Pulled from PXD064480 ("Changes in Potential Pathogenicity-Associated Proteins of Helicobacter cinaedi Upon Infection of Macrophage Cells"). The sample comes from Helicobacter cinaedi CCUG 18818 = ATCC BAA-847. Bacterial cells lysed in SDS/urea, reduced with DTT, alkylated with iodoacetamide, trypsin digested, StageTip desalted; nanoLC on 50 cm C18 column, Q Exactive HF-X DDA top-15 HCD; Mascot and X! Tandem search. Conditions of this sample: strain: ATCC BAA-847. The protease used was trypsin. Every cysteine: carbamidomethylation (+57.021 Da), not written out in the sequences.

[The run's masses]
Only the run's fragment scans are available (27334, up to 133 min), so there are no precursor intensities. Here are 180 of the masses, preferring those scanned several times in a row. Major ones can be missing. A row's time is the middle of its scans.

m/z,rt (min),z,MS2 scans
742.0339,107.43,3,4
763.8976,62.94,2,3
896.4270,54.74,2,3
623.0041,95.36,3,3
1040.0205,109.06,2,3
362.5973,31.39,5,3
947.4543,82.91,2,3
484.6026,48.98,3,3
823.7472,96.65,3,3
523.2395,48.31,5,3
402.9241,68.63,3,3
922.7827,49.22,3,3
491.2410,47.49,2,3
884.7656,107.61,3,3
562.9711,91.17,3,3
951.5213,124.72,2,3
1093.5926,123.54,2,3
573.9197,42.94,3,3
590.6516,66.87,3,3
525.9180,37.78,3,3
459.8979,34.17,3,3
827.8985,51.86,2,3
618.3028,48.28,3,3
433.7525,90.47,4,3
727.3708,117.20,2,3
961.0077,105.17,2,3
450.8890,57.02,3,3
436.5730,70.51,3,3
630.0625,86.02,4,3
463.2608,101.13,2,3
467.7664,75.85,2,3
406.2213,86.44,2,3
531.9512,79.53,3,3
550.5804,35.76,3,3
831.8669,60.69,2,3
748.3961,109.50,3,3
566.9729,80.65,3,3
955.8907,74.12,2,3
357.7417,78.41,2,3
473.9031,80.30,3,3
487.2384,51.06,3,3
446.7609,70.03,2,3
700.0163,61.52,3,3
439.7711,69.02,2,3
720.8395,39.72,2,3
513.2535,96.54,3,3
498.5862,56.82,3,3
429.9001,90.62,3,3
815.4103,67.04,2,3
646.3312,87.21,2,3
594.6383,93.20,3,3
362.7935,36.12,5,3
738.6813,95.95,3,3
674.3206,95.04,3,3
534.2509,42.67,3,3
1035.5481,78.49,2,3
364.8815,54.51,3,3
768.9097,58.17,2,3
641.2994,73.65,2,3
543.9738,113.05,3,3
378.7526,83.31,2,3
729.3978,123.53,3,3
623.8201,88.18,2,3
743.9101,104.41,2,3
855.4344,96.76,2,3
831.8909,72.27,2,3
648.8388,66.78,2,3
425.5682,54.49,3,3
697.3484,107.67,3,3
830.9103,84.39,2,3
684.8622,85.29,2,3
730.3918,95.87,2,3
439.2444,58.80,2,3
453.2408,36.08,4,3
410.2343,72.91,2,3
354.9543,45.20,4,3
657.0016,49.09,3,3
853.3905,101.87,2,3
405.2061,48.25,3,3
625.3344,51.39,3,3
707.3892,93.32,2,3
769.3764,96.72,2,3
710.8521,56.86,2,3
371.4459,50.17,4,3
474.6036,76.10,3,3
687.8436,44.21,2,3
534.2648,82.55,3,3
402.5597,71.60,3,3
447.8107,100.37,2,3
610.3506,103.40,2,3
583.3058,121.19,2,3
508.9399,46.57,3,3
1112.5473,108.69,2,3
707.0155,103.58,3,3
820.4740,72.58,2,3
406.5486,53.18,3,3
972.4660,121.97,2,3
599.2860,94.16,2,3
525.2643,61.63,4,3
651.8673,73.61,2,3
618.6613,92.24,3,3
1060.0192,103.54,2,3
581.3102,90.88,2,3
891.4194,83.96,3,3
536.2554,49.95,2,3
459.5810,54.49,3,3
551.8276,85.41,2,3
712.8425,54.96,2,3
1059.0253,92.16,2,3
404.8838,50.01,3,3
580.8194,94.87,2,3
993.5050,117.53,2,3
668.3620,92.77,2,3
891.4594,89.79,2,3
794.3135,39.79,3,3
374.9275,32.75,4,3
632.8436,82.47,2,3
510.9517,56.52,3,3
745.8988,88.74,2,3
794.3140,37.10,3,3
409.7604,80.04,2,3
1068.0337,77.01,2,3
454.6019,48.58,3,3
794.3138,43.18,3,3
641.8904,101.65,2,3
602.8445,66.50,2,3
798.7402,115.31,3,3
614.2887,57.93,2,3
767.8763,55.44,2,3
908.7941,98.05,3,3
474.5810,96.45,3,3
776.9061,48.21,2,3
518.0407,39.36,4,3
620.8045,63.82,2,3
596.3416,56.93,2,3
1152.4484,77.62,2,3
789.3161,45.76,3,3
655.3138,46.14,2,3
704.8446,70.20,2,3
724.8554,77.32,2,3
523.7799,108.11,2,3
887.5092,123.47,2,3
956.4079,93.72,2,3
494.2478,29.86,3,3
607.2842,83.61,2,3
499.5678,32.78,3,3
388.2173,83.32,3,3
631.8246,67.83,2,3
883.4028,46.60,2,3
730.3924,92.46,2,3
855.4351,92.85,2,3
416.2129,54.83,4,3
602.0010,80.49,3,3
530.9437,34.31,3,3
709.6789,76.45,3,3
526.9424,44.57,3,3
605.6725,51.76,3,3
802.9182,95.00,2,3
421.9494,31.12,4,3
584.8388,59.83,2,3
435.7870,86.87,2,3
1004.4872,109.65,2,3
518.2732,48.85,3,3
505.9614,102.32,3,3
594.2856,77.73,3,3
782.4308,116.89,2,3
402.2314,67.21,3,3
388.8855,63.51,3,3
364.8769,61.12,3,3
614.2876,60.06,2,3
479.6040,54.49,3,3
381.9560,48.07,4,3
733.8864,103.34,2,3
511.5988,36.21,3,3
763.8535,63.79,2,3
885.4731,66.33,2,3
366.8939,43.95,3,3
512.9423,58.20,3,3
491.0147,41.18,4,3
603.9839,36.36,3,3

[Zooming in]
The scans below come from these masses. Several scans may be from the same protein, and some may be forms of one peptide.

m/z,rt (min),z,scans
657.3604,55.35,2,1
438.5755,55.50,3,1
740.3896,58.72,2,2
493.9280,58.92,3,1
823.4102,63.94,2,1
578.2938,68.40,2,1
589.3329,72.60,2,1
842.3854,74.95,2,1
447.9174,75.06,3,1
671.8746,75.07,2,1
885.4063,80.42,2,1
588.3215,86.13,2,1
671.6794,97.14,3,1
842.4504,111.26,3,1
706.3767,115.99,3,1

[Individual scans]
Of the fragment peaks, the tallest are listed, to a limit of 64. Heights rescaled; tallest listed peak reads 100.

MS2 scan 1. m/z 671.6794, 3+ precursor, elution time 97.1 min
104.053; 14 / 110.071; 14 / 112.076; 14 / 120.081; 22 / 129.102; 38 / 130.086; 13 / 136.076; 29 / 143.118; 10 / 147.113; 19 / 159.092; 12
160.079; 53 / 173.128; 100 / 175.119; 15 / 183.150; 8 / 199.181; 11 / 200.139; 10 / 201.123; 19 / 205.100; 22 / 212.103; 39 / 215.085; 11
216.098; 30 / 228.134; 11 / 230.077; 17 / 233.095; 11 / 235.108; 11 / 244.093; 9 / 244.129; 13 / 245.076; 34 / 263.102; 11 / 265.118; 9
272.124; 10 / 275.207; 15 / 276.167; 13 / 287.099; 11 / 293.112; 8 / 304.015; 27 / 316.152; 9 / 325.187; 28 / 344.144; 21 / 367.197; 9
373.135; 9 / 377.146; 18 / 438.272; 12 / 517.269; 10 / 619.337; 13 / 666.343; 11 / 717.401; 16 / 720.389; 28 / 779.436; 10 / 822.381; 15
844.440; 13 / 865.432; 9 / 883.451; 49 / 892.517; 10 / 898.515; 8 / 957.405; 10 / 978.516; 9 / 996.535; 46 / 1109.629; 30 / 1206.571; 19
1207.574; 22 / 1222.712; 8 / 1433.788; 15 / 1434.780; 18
Top candidate: MTTNMPNILLYTTQDKK as its M+1 isotope (prob. 0.99)
Fragment assignments: imm(M) at 104.05 | y1-H2O at 129.10 | y1-NH3 at 130.09 | imm(Y) at 136.08 | y1 at 147.11 | a2 at 205.10 | b2-H2O at 215.09 | b2 at 233.10 | y2 at 275.21 | int PNI at 325.19 | int PNIL at 438.27 | y5 at 619.34 | y12++ at 717.40 | y6 at 720.39 | y7-H2O at 865.43 | y7 at 883.45 | y8-H2O at 978.52 | y8 at 996.54 | y9 at 1109.63 | y10 at 1222.71 | y12 at 1433.79 | y12 isotope at 1434.78

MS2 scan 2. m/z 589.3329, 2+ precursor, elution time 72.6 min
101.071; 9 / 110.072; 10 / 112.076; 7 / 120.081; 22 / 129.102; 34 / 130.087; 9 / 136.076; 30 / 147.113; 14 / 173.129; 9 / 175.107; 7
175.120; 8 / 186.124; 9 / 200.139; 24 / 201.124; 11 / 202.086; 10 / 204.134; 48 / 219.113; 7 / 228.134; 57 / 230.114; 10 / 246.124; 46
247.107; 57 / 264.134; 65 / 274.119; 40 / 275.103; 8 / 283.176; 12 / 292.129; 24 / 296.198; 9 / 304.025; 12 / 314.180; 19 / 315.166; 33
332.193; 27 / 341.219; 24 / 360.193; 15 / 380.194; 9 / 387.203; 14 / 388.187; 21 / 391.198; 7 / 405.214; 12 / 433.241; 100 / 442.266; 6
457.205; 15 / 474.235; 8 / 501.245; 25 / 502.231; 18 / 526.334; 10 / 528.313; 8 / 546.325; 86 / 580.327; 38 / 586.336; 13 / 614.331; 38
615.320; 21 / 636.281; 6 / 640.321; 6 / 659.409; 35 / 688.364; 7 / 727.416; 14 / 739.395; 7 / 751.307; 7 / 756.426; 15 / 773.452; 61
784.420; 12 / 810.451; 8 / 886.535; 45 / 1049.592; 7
Top candidate: QYINIITQGK (prob. 0.99)
Fragment assignments: a1 at 101.07 | y1-H2O at 129.10 | y1-NH3 at 130.09 | imm(Y) at 136.08 | y1 at 147.11 | y2-H2O at 186.12 | int IN-CO at 200.14 | y2 at 204.13 | int IN at 228.13 | int TQ at 230.11 | a2 at 264.13 | b2-H2O at 274.12 | b2-NH3 at 275.10 | b2 at 292.13 | y3-H2O at 314.18 | y3-NH3 at 315.17 | y3 at 332.19 | int INI at 341.22 | b3-H2O at 387.20 | b3-NH3 at 388.19 | int YIN at 391.20 | b3 at 405.21 | y4 at 433.24 | int NIIT at 442.27 | b4-H2O at 501.25 | b4-NH3 at 502.23 | y5-H2O at 528.31 | y5 at 546.33 | parent-H2O++ at 580.33 | b5-H2O at 614.33 | y6 at 659.41 | b6-H2O at 727.42 | y7-NH3 at 756.43 | y7 at 773.45 | y8 at 886.54 | y9 at 1049.59

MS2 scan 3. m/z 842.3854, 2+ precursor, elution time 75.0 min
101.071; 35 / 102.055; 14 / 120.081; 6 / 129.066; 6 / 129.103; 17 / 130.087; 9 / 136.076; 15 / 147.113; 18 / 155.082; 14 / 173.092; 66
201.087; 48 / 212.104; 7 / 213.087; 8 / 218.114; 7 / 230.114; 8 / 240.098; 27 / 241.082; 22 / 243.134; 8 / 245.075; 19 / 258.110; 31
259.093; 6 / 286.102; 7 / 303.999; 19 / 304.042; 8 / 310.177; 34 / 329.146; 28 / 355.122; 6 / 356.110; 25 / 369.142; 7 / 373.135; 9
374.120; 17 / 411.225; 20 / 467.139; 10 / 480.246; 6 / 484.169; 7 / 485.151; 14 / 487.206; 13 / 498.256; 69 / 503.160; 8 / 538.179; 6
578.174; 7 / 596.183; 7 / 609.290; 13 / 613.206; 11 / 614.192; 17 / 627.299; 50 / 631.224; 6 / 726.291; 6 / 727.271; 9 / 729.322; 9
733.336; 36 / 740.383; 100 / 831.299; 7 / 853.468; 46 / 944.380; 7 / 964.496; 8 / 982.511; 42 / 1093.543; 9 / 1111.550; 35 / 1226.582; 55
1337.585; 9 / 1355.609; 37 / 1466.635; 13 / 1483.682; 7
Top candidate: AEQEDEEILESTYK (prob. 0.99)
Fragment assignments: imm(Q) at 101.07 | imm(E) at 102.06 | y1-H2O at 129.10 | y1-NH3 at 130.09 | imm(Y) at 136.08 | y1 at 147.11 | a2 at 173.09 | b2 at 201.09 | int EQ-CO at 230.11 | int EQ-H2O at 240.10 | int EE-H2O at 241.08 | int EI at 243.13 | int ED at 245.08 | int EQ at 258.11 | int EE at 259.09 | y2 at 310.18 | b3 at 329.15 | int QED-H2O at 355.12 | int EDE-H2O at 356.11 | int QED at 373.14 | int EDE at 374.12 | y3 at 411.23 | y4-H2O at 480.25 | int DEEI at 487.21 | y4 at 498.26 | int EDEE at 503.16 | y5-H2O at 609.29 | y5 at 627.30 | y12-H2O++ at 733.34 | y6 at 740.38 | b7 at 831.30 | y7 at 853.47 | b8 at 944.38 | y8-H2O at 964.50 | y8 at 982.51 | y9-H2O at 1093.54 | y9 at 1111.55 | y10 at 1226.58 | y12 at 1483.68

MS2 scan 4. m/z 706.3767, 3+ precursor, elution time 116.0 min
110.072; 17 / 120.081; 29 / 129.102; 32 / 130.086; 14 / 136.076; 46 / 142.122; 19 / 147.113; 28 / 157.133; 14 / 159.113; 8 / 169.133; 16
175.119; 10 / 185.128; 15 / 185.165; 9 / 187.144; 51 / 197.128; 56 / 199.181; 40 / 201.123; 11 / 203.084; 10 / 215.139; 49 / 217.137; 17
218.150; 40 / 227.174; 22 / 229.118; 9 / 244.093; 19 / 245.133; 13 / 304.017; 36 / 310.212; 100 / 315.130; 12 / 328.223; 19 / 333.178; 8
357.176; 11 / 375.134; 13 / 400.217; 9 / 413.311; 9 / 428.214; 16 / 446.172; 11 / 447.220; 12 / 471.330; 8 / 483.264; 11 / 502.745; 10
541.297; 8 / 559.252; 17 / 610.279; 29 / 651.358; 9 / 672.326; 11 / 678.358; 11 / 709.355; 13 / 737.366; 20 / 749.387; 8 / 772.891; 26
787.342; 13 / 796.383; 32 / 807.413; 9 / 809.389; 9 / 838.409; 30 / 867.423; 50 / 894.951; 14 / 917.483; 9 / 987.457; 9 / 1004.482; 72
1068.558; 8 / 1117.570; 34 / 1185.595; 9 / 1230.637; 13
Top candidate: LTLIMAGDALLHASVYNDAK as its M+1 isotope (prob. 0.99)
Fragment assignments: imm(H) at 110.07 | y1-H2O at 129.10 | y1-NH3 at 130.09 | imm(Y) at 136.08 | y1 at 147.11 | int AL-CO at 157.13 | int AL at 185.13 | a2 at 187.14 | b2-H2O at 197.13 | int LI-CO at 199.18 | y2-NH3 at 201.12 | int MA at 203.08 | b2 at 215.14 | int IM-CO at 217.14 | y2 at 218.15 | int LI at 227.17 | int AGD at 244.09 | int IM at 245.13 | b3-H2O at 310.21 | int AGDA at 315.13 | b3 at 328.22 | y3 at 333.18 | int GDAL at 357.18 | int MAGD at 375.13 | y4 at 447.22 | y9++ at 502.75 | y5 at 610.28 | y6 at 709.36 | y14++ at 737.37 | y15++ at 772.89 | y7 at 796.38 | y16++ at 838.41 | y8 at 867.42 | y17++ at 894.95 | y9-NH3 at 987.46 | y9 at 1004.48 | y10 at 1117.57 | y11 at 1230.64

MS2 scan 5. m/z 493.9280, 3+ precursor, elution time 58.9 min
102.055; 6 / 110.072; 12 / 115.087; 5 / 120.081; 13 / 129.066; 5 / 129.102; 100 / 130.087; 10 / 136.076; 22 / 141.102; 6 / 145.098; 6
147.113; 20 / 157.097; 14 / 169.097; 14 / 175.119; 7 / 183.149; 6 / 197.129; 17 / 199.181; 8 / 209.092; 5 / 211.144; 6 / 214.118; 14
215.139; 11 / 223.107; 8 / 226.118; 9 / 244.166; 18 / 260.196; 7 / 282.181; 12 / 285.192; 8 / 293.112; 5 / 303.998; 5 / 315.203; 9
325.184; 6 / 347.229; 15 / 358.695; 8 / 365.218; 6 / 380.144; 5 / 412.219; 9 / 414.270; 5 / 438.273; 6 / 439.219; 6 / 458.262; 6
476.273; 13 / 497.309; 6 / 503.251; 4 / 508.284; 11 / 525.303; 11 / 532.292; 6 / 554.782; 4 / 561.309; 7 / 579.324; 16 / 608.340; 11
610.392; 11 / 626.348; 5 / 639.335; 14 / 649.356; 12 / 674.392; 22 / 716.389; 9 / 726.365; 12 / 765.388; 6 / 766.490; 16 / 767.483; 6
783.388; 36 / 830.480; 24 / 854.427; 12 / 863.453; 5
Top candidate: DKPALTAGSYESLK (prob. 0.99)
Fragment assignments: imm(E) at 102.06 | y1-H2O at 129.10 | y1-NH3 at 130.09 | imm(Y) at 136.08 | y1 at 147.11 | b2-H2O at 226.12 | y2 at 260.20 | int PAL at 282.18 | y3 at 347.23 | int SYE at 380.14 | b4 at 412.22 | y4-H2O at 458.26 | y4 at 476.27 | a5 at 497.31 | b5 at 525.30 | b6-H2O at 608.34 | b6 at 626.35 | y5 at 639.34 | y6 at 726.37 | y7 at 783.39 | y8 at 854.43
Further peaks fit a co-eluting peptide: GVGVIM(+15.99)VAPK (2+), giving b2 at 157.10 | b3 at 214.12 | y2 at 244.17 | y3 at 315.20 | y4 at 414.27 | y5 at 561.31 | y6 at 674.39 | y8 at 830.48

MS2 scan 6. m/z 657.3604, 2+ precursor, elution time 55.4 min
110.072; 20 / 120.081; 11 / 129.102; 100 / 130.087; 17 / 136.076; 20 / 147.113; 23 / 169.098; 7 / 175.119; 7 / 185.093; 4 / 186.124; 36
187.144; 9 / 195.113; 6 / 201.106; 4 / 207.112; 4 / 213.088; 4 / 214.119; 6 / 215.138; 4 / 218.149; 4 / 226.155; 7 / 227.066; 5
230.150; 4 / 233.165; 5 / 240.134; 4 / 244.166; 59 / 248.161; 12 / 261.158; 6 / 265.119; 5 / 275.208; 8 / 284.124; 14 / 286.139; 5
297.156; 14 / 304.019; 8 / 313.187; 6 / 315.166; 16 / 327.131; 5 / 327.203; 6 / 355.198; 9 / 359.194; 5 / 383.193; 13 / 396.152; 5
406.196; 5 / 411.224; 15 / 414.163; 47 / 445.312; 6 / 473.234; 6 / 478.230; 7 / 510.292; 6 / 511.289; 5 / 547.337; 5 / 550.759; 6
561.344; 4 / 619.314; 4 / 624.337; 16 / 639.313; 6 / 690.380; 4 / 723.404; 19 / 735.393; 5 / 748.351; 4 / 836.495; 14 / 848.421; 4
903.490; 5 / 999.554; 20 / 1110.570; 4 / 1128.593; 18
Top candidate: GKEYLVNVYTK (prob. 0.99)
Fragment assignments: y1-H2O at 129.10 | y1-NH3 at 130.09 | imm(Y) at 136.08 | y1 at 147.11 | b2-NH3 at 169.10 | b2 at 186.12 | y2-H2O at 230.15 | y2 at 248.16 | b3-H2O at 297.16 | int VNV at 313.19 | b3 at 315.17 | int LVN at 327.20 | int EYL at 406.20 | y3 at 411.22 | b4 at 478.23 | y4 at 510.29 | y5 at 624.34 | b6 at 690.38 | y6 at 723.40 | y7 at 836.50 | b8 at 903.49 | y8 at 999.55 | y9 at 1128.59

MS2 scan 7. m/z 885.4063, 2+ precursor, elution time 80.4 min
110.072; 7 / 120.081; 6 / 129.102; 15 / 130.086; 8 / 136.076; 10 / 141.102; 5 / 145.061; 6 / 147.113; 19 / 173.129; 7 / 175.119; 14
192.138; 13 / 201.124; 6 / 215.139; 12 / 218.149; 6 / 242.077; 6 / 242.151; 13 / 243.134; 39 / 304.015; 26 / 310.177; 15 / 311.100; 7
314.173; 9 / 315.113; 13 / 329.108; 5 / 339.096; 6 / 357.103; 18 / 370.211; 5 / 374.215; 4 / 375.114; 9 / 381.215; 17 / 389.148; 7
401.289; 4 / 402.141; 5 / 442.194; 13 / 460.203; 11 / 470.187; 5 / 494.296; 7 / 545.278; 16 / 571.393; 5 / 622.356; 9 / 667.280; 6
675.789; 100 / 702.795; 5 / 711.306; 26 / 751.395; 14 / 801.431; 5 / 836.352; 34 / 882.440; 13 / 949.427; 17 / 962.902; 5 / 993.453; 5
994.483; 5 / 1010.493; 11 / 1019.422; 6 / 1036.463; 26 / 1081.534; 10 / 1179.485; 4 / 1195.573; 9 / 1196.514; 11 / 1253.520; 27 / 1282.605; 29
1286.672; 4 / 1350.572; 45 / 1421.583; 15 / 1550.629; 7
Top candidate: DN(+0.98)GSISNAQMEQIAYK (prob. 0.95)
Fragment assignments: y1-H2O at 129.10 | y1-NH3 at 130.09 | imm(Y) at 136.08 | y1 at 147.11 | y2 at 310.18 | b4-H2O at 357.10 | b4 at 375.11 | y3 at 381.22 | int QME at 389.15 | b5-H2O at 470.19 | y4 at 494.30 | y5 at 622.36 | y6 at 751.40 | y7 at 882.44 | y8-NH3 at 993.45 | y8 at 1010.49 | b10 at 1019.42 | y9 at 1081.53 | y10 at 1195.57 | y11 at 1282.61

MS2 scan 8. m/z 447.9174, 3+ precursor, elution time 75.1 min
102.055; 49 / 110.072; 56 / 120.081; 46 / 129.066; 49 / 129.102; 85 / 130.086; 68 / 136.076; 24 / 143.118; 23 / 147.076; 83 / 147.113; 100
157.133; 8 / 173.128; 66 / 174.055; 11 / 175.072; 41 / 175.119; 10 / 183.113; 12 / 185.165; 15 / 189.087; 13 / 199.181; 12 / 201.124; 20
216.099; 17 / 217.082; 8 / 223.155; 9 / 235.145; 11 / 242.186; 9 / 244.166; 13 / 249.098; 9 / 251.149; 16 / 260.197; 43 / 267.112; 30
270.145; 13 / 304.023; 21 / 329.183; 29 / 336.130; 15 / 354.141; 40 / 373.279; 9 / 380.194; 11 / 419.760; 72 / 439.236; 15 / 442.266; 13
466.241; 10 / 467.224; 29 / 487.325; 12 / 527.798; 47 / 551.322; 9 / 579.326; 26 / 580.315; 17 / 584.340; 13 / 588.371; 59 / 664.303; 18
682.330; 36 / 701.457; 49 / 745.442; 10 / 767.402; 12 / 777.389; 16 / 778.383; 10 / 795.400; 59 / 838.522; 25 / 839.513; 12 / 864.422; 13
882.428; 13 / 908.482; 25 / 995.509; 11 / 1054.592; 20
Top candidate: SSISEHITNILK (prob. 0.99)
Fragment assignments: imm(E) at 102.06 | imm(H) at 110.07 | y1-H2O at 129.10 | y1-NH3 at 130.09 | a2 at 147.08 | y1 at 147.11 | int SI-CO at 173.13 | b2 at 175.07 | int SI-H2O at 183.11 | int SE-CO at 189.09 | int SI at 201.12 | int TN at 216.10 | int SE at 217.08 | int HI-CO at 223.16 | y2-H2O at 242.19 | y4++ at 244.17 | int HI at 251.15 | y2 at 260.20 | b3-H2O at 270.15 | int ITN at 329.18 | int SEH-H2O at 336.13 | int SEH at 354.14 | y3 at 373.28 | int EHI at 380.19 | y7++ at 419.76 | int ITNI at 442.27 | int HITN at 466.24 | int ISEH at 467.22 | y4 at 487.33 | y9++ at 527.80 | y10++ at 584.34 | y5 at 588.37 | y6 at 701.46 | y7 at 838.52 | y9 at 1054.59

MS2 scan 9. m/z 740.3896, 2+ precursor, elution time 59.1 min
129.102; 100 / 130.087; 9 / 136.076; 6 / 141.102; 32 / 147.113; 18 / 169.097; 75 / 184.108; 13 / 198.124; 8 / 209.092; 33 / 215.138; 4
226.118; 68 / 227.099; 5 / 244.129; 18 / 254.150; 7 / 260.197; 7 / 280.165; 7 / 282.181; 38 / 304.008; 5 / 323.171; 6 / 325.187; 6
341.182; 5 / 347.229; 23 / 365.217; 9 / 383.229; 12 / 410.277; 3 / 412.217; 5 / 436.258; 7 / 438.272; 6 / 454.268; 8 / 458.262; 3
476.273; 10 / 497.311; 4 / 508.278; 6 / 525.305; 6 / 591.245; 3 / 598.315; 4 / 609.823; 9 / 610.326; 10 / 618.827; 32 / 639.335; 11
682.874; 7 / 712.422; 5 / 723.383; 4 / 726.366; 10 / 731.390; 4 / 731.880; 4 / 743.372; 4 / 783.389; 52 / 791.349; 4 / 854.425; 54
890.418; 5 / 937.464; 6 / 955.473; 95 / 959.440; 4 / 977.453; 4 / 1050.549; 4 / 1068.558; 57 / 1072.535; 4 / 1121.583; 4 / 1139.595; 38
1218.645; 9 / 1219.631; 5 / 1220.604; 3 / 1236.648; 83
Same neutral mass as scan 5, in a different charge state and at about the same time. The peaks in common include scan 5's y1, y2, y3, y4, y5, y6, y7 and y8.
Top candidate: DKPALTAGSYESLK (prob. 0.99)
Fragment assignments: y1-H2O at 129.10 | y1-NH3 at 130.09 | imm(Y) at 136.08 | int PA-CO at 141.10 | y1 at 147.11 | int PA at 169.10 | int LT at 215.14 | b2-H2O at 226.12 | b2 at 244.13 | y2 at 260.20 | int PAL at 282.18 | b3-H2O at 323.17 | b3 at 341.18 | y3 at 347.23 | int PALT at 383.23 | int KPAL at 410.28 | b4 at 412.22 | int PALTA at 454.27 | y4-H2O at 458.26 | y4 at 476.27 | a5 at 497.31 | b5-NH3 at 508.28 | b5 at 525.31 | y12-H2O++ at 609.82 | y12-H2O++ isotope at 610.33 | y12++ at 618.83 | y5 at 639.34 | y13++ at 682.87 | y6 at 726.37 | parent-H2O++ at 731.39 | parent-NH3++ at 731.88 | y7 at 783.39 | y8 at 854.43 | y9-H2O at 937.46 | y9 at 955.47 | y10-H2O at 1050.55 | y10 at 1068.56 | y11-H2O at 1121.58 | y11 at 1139.60 | y12-H2O at 1218.65 | y12-NH3 at 1219.63 | y12 at 1236.65

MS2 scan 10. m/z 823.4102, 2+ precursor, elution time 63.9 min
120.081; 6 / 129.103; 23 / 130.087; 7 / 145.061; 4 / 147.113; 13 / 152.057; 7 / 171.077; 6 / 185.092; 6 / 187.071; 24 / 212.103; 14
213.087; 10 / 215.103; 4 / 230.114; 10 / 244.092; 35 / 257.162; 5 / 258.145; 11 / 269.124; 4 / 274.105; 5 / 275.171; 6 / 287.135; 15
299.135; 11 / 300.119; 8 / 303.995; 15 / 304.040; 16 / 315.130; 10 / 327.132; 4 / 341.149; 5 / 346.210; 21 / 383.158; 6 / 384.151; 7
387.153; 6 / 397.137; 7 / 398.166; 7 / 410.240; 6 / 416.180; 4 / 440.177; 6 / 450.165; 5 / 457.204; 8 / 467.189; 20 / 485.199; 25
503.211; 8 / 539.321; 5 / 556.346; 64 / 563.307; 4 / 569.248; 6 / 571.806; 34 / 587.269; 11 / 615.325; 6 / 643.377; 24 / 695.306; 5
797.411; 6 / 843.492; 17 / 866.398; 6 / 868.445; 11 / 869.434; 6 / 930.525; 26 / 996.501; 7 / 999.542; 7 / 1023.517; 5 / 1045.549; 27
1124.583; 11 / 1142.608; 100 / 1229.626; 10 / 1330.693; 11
Top candidate: no confident match

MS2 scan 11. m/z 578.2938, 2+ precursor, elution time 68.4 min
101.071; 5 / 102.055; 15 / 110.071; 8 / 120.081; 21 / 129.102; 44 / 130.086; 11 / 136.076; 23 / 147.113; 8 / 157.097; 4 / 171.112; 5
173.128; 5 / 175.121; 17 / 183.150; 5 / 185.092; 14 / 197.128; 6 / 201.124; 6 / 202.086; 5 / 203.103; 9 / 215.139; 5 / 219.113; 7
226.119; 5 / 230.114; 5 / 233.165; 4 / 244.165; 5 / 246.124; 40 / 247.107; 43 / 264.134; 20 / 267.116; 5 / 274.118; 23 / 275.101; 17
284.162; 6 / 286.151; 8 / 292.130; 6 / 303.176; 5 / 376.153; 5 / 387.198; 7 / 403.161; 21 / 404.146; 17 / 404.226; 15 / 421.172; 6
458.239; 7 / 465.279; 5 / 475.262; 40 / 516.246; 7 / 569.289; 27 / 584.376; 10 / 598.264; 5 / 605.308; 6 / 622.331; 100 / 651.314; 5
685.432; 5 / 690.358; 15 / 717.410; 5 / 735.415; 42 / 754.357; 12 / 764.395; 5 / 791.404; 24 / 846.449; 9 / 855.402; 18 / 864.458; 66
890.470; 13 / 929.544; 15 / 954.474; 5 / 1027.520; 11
Top candidate: QYEIFATQR (prob. 0.99)
Fragment assignments: a1 at 101.07 | imm(E) at 102.06 | imm(F) at 120.08 | imm(Y) at 136.08 | y1 at 175.12 | int FA at 219.11 | int TQ at 230.11 | a2 at 264.13 | b2-H2O at 274.12 | b2-NH3 at 275.10 | y2-NH3 at 286.15 | b2 at 292.13 | y2 at 303.18 | y3-NH3 at 387.20 | b3-H2O at 403.16 | b3-NH3 at 404.15 | y3 at 404.23 | b3 at 421.17 | y4-NH3 at 458.24 | y4 at 475.26 | b4-H2O at 516.25 | parent-H2O++ at 569.29 | y5-NH3 at 605.31 | y5 at 622.33 | y6-H2O at 717.41 | y6 at 735.42 | y7-H2O at 846.45 | y7 at 864.46 | y8 at 1027.52

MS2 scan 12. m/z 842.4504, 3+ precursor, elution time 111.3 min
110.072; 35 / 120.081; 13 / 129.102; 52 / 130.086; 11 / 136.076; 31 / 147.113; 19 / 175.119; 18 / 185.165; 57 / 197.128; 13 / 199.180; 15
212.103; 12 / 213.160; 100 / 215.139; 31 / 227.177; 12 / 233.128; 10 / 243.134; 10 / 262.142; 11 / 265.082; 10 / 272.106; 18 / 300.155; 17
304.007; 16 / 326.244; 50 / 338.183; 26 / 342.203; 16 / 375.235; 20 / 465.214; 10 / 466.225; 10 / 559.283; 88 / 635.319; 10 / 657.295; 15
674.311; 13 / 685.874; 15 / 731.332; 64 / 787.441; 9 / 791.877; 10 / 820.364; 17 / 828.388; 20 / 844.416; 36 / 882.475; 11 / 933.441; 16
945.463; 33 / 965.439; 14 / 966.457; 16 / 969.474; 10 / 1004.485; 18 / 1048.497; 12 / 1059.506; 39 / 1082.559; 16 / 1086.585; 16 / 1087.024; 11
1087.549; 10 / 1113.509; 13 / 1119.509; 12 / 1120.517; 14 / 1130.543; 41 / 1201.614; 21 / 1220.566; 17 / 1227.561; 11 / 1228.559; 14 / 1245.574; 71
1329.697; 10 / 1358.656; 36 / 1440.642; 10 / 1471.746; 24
Top candidate: SSISEHITNILKDGELQANSVIR as its M+1 isotope (prob. 0.75)
Fragment assignments: imm(H) at 110.07 | y1 at 175.12 | y7 at 787.44 | b9 at 969.47 | b10 at 1082.56 | y10 at 1086.59 | y11 at 1201.61 | y12 at 1329.70

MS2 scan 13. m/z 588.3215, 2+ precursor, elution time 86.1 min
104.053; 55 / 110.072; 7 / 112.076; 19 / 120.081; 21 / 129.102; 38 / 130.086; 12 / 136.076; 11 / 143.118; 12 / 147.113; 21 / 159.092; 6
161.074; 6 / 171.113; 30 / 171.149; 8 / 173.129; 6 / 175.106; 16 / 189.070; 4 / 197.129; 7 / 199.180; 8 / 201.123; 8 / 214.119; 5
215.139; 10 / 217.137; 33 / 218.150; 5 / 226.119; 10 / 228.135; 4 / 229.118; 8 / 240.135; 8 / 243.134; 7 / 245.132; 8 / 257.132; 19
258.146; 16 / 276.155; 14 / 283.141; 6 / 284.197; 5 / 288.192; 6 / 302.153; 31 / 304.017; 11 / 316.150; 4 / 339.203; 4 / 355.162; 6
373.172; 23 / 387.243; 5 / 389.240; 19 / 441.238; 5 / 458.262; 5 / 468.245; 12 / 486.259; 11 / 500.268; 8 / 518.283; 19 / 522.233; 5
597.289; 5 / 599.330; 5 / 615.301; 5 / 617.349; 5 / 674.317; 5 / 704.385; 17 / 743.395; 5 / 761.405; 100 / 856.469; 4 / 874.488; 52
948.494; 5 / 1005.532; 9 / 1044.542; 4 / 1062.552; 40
Top candidate: IGMLGSVEIEK (prob. 0.99)
Fragment assignments: imm(M) at 104.05 | y1-H2O at 129.10 | y1-NH3 at 130.09 | a2 at 143.12 | y1 at 147.11 | int GM-CO at 161.07 | b2 at 171.11 | int GM at 189.07 | int VE-CO at 201.12 | int EI-CO at 215.14 | int ML-CO at 217.14 | int VE at 229.12 | int EI at 243.13 | int ML at 245.13 | y2-H2O at 258.15 | y2 at 276.16 | b3 at 302.15 | int SVE at 316.15 | int GSVE at 373.17 | y3 at 389.24 | y4-H2O at 500.27 | y4 at 518.28 | y5 at 617.35 | y6 at 704.39 | y7-H2O at 743.40 | y7 at 761.41 | y8 at 874.49 | y9 at 1005.53 | y10-H2O at 1044.54 | y10 at 1062.55

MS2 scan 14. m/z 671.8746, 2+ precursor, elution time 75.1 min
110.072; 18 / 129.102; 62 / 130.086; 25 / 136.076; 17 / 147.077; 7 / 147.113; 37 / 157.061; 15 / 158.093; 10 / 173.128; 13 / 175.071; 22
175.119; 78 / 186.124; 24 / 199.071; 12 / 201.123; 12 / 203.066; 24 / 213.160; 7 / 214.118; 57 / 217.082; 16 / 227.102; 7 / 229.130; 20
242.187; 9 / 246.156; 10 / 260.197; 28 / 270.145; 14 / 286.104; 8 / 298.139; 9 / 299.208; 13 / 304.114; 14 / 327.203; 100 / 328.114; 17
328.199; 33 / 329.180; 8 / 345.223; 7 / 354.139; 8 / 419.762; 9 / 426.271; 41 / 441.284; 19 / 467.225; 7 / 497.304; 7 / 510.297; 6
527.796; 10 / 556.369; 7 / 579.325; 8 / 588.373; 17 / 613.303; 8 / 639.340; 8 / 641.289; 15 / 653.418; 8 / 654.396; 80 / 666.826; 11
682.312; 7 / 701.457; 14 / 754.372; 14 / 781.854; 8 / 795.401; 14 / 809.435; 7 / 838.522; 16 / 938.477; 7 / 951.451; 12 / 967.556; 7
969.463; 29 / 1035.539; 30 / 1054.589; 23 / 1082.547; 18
Top candidate: SSISEHITNILK as its M+1 isotope (prob. 0.99)
Fragment assignments: imm(H) at 110.07 | y1-H2O at 129.10 | y1-NH3 at 130.09 | a2 at 147.08 | y1 at 147.11 | b2-H2O at 157.06 | b2 at 175.07 | y2-H2O at 242.19 | y2 at 260.20 | b3-H2O at 270.15 | int ITN at 329.18 | int SEH at 354.14 | y7++ at 419.76 | int ISEH at 467.23 | y9++ at 527.80 | y5 at 588.37 | b6 at 641.29 | y6 at 701.46 | b7 at 754.37 | y7 at 838.52 | b9-H2O at 951.45 | y8 at 967.56 | b9 at 969.46 | y9 at 1054.59 | b10 at 1082.55

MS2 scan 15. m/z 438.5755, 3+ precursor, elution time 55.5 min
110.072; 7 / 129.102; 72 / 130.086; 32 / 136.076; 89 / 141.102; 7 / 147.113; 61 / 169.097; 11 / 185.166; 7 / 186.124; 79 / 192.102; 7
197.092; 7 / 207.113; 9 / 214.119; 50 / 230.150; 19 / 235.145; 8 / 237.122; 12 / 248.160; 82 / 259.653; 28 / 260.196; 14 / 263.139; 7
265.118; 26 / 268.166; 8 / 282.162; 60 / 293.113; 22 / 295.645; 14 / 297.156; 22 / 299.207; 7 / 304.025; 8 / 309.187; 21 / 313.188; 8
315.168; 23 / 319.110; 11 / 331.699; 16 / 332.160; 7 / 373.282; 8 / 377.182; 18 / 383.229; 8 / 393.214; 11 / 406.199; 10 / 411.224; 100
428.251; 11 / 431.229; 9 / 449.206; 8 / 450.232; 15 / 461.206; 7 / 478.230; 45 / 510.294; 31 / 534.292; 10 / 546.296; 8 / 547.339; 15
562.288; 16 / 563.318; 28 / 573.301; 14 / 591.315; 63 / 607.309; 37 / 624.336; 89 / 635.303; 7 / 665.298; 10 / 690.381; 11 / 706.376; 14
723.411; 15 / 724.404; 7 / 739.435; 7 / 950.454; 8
Same neutral mass as scan 6, at another charge and at about the same time. Recurring here: scan 6's b4, b6, y1, y2, y3, y4, y5 and y6.
Top candidate: GKEYLVNVYTK (prob. 0.99)
Fragment assignments: y1-H2O at 129.10 | y1-NH3 at 130.09 | imm(Y) at 136.08 | y1 at 147.11 | b2-NH3 at 169.10 | b2 at 186.12 | int VN at 214.12 | y2-H2O at 230.15 | int VY-CO at 235.15 | int YT-CO at 237.12 | y2 at 248.16 | int VY at 263.14 | int YT at 265.12 | int EY at 293.11 | b3-H2O at 297.16 | int VNV at 313.19 | b3 at 315.17 | int NVY at 377.18 | y3-H2O at 393.21 | int EYL at 406.20 | y3 at 411.22 | a4 at 450.23 | b4-NH3 at 461.21 | b4 at 478.23 | y4 at 510.29 | int KEYL at 534.29 | a5 at 563.32 | b5-H2O at 573.30 | b5 at 591.32 | y5-NH3 at 607.31 | y5 at 624.34 | b6 at 690.38 | y6-NH3 at 706.38 | y6 at 723.41

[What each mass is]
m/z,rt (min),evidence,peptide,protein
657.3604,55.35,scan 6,GKEYLVNVYTK,capA
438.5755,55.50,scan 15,GKEYLVNVYTK,capA
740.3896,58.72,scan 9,DKPALTAGSYESLK,capA
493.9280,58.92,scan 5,DKPALTAGSYESLK,capA
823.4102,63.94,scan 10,unassigned,-
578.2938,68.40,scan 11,QYEIFATQR,DNA binding protein (A0AAI8MKN0)
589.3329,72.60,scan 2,QYINIITQGK,capA
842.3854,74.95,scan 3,AEQEDEEILESTYK,DNA binding protein (A0AAI8MKN0)
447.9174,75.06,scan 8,SSISEHITNILK,DNA binding protein (A0AAI8MKN0)
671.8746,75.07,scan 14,SSISEHITNILK as its M+1 isotope,DNA binding protein (A0AAI8MKN0)
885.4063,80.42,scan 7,DN(+0.98)GSISNAQMEQIAYK,DNA binding protein (A0AAI8MKN0)
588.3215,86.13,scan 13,IGMLGSVEIEK,capA
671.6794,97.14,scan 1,MTTNMPNILLYTTQDKK as its M+1 isotope,DNA binding protein (A0AAI8MKN0)
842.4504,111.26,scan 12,SSISEHITNILKDGELQANSVIR as its M+1 isotope (uncertain),"DNA binding protein (A0AAI8MKN0), if the peptide is right"
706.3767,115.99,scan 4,LTLIMAGDALLHASVYNDAK as its M+1 isotope,capA

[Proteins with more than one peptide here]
- Scans 1, 3, 7, 8, 11 and 14: 5 peptides of DNA binding protein (HCBAA847_0063, A0AAI8MKN0). These scans cover residues 1-17, 45-56, 284-308 and 316-329 of its 337 residues. Scan 12 may belong here too.
- Scans 2, 4, 5, 6, 9, 13 and 15: 5 peptides of Bacterial capsule synthesis protein (capA, A0AAI8QFY6). These scans cover residues 24-43, 131-144, 176-186, 273-283 and 332-341 of its 348 residues.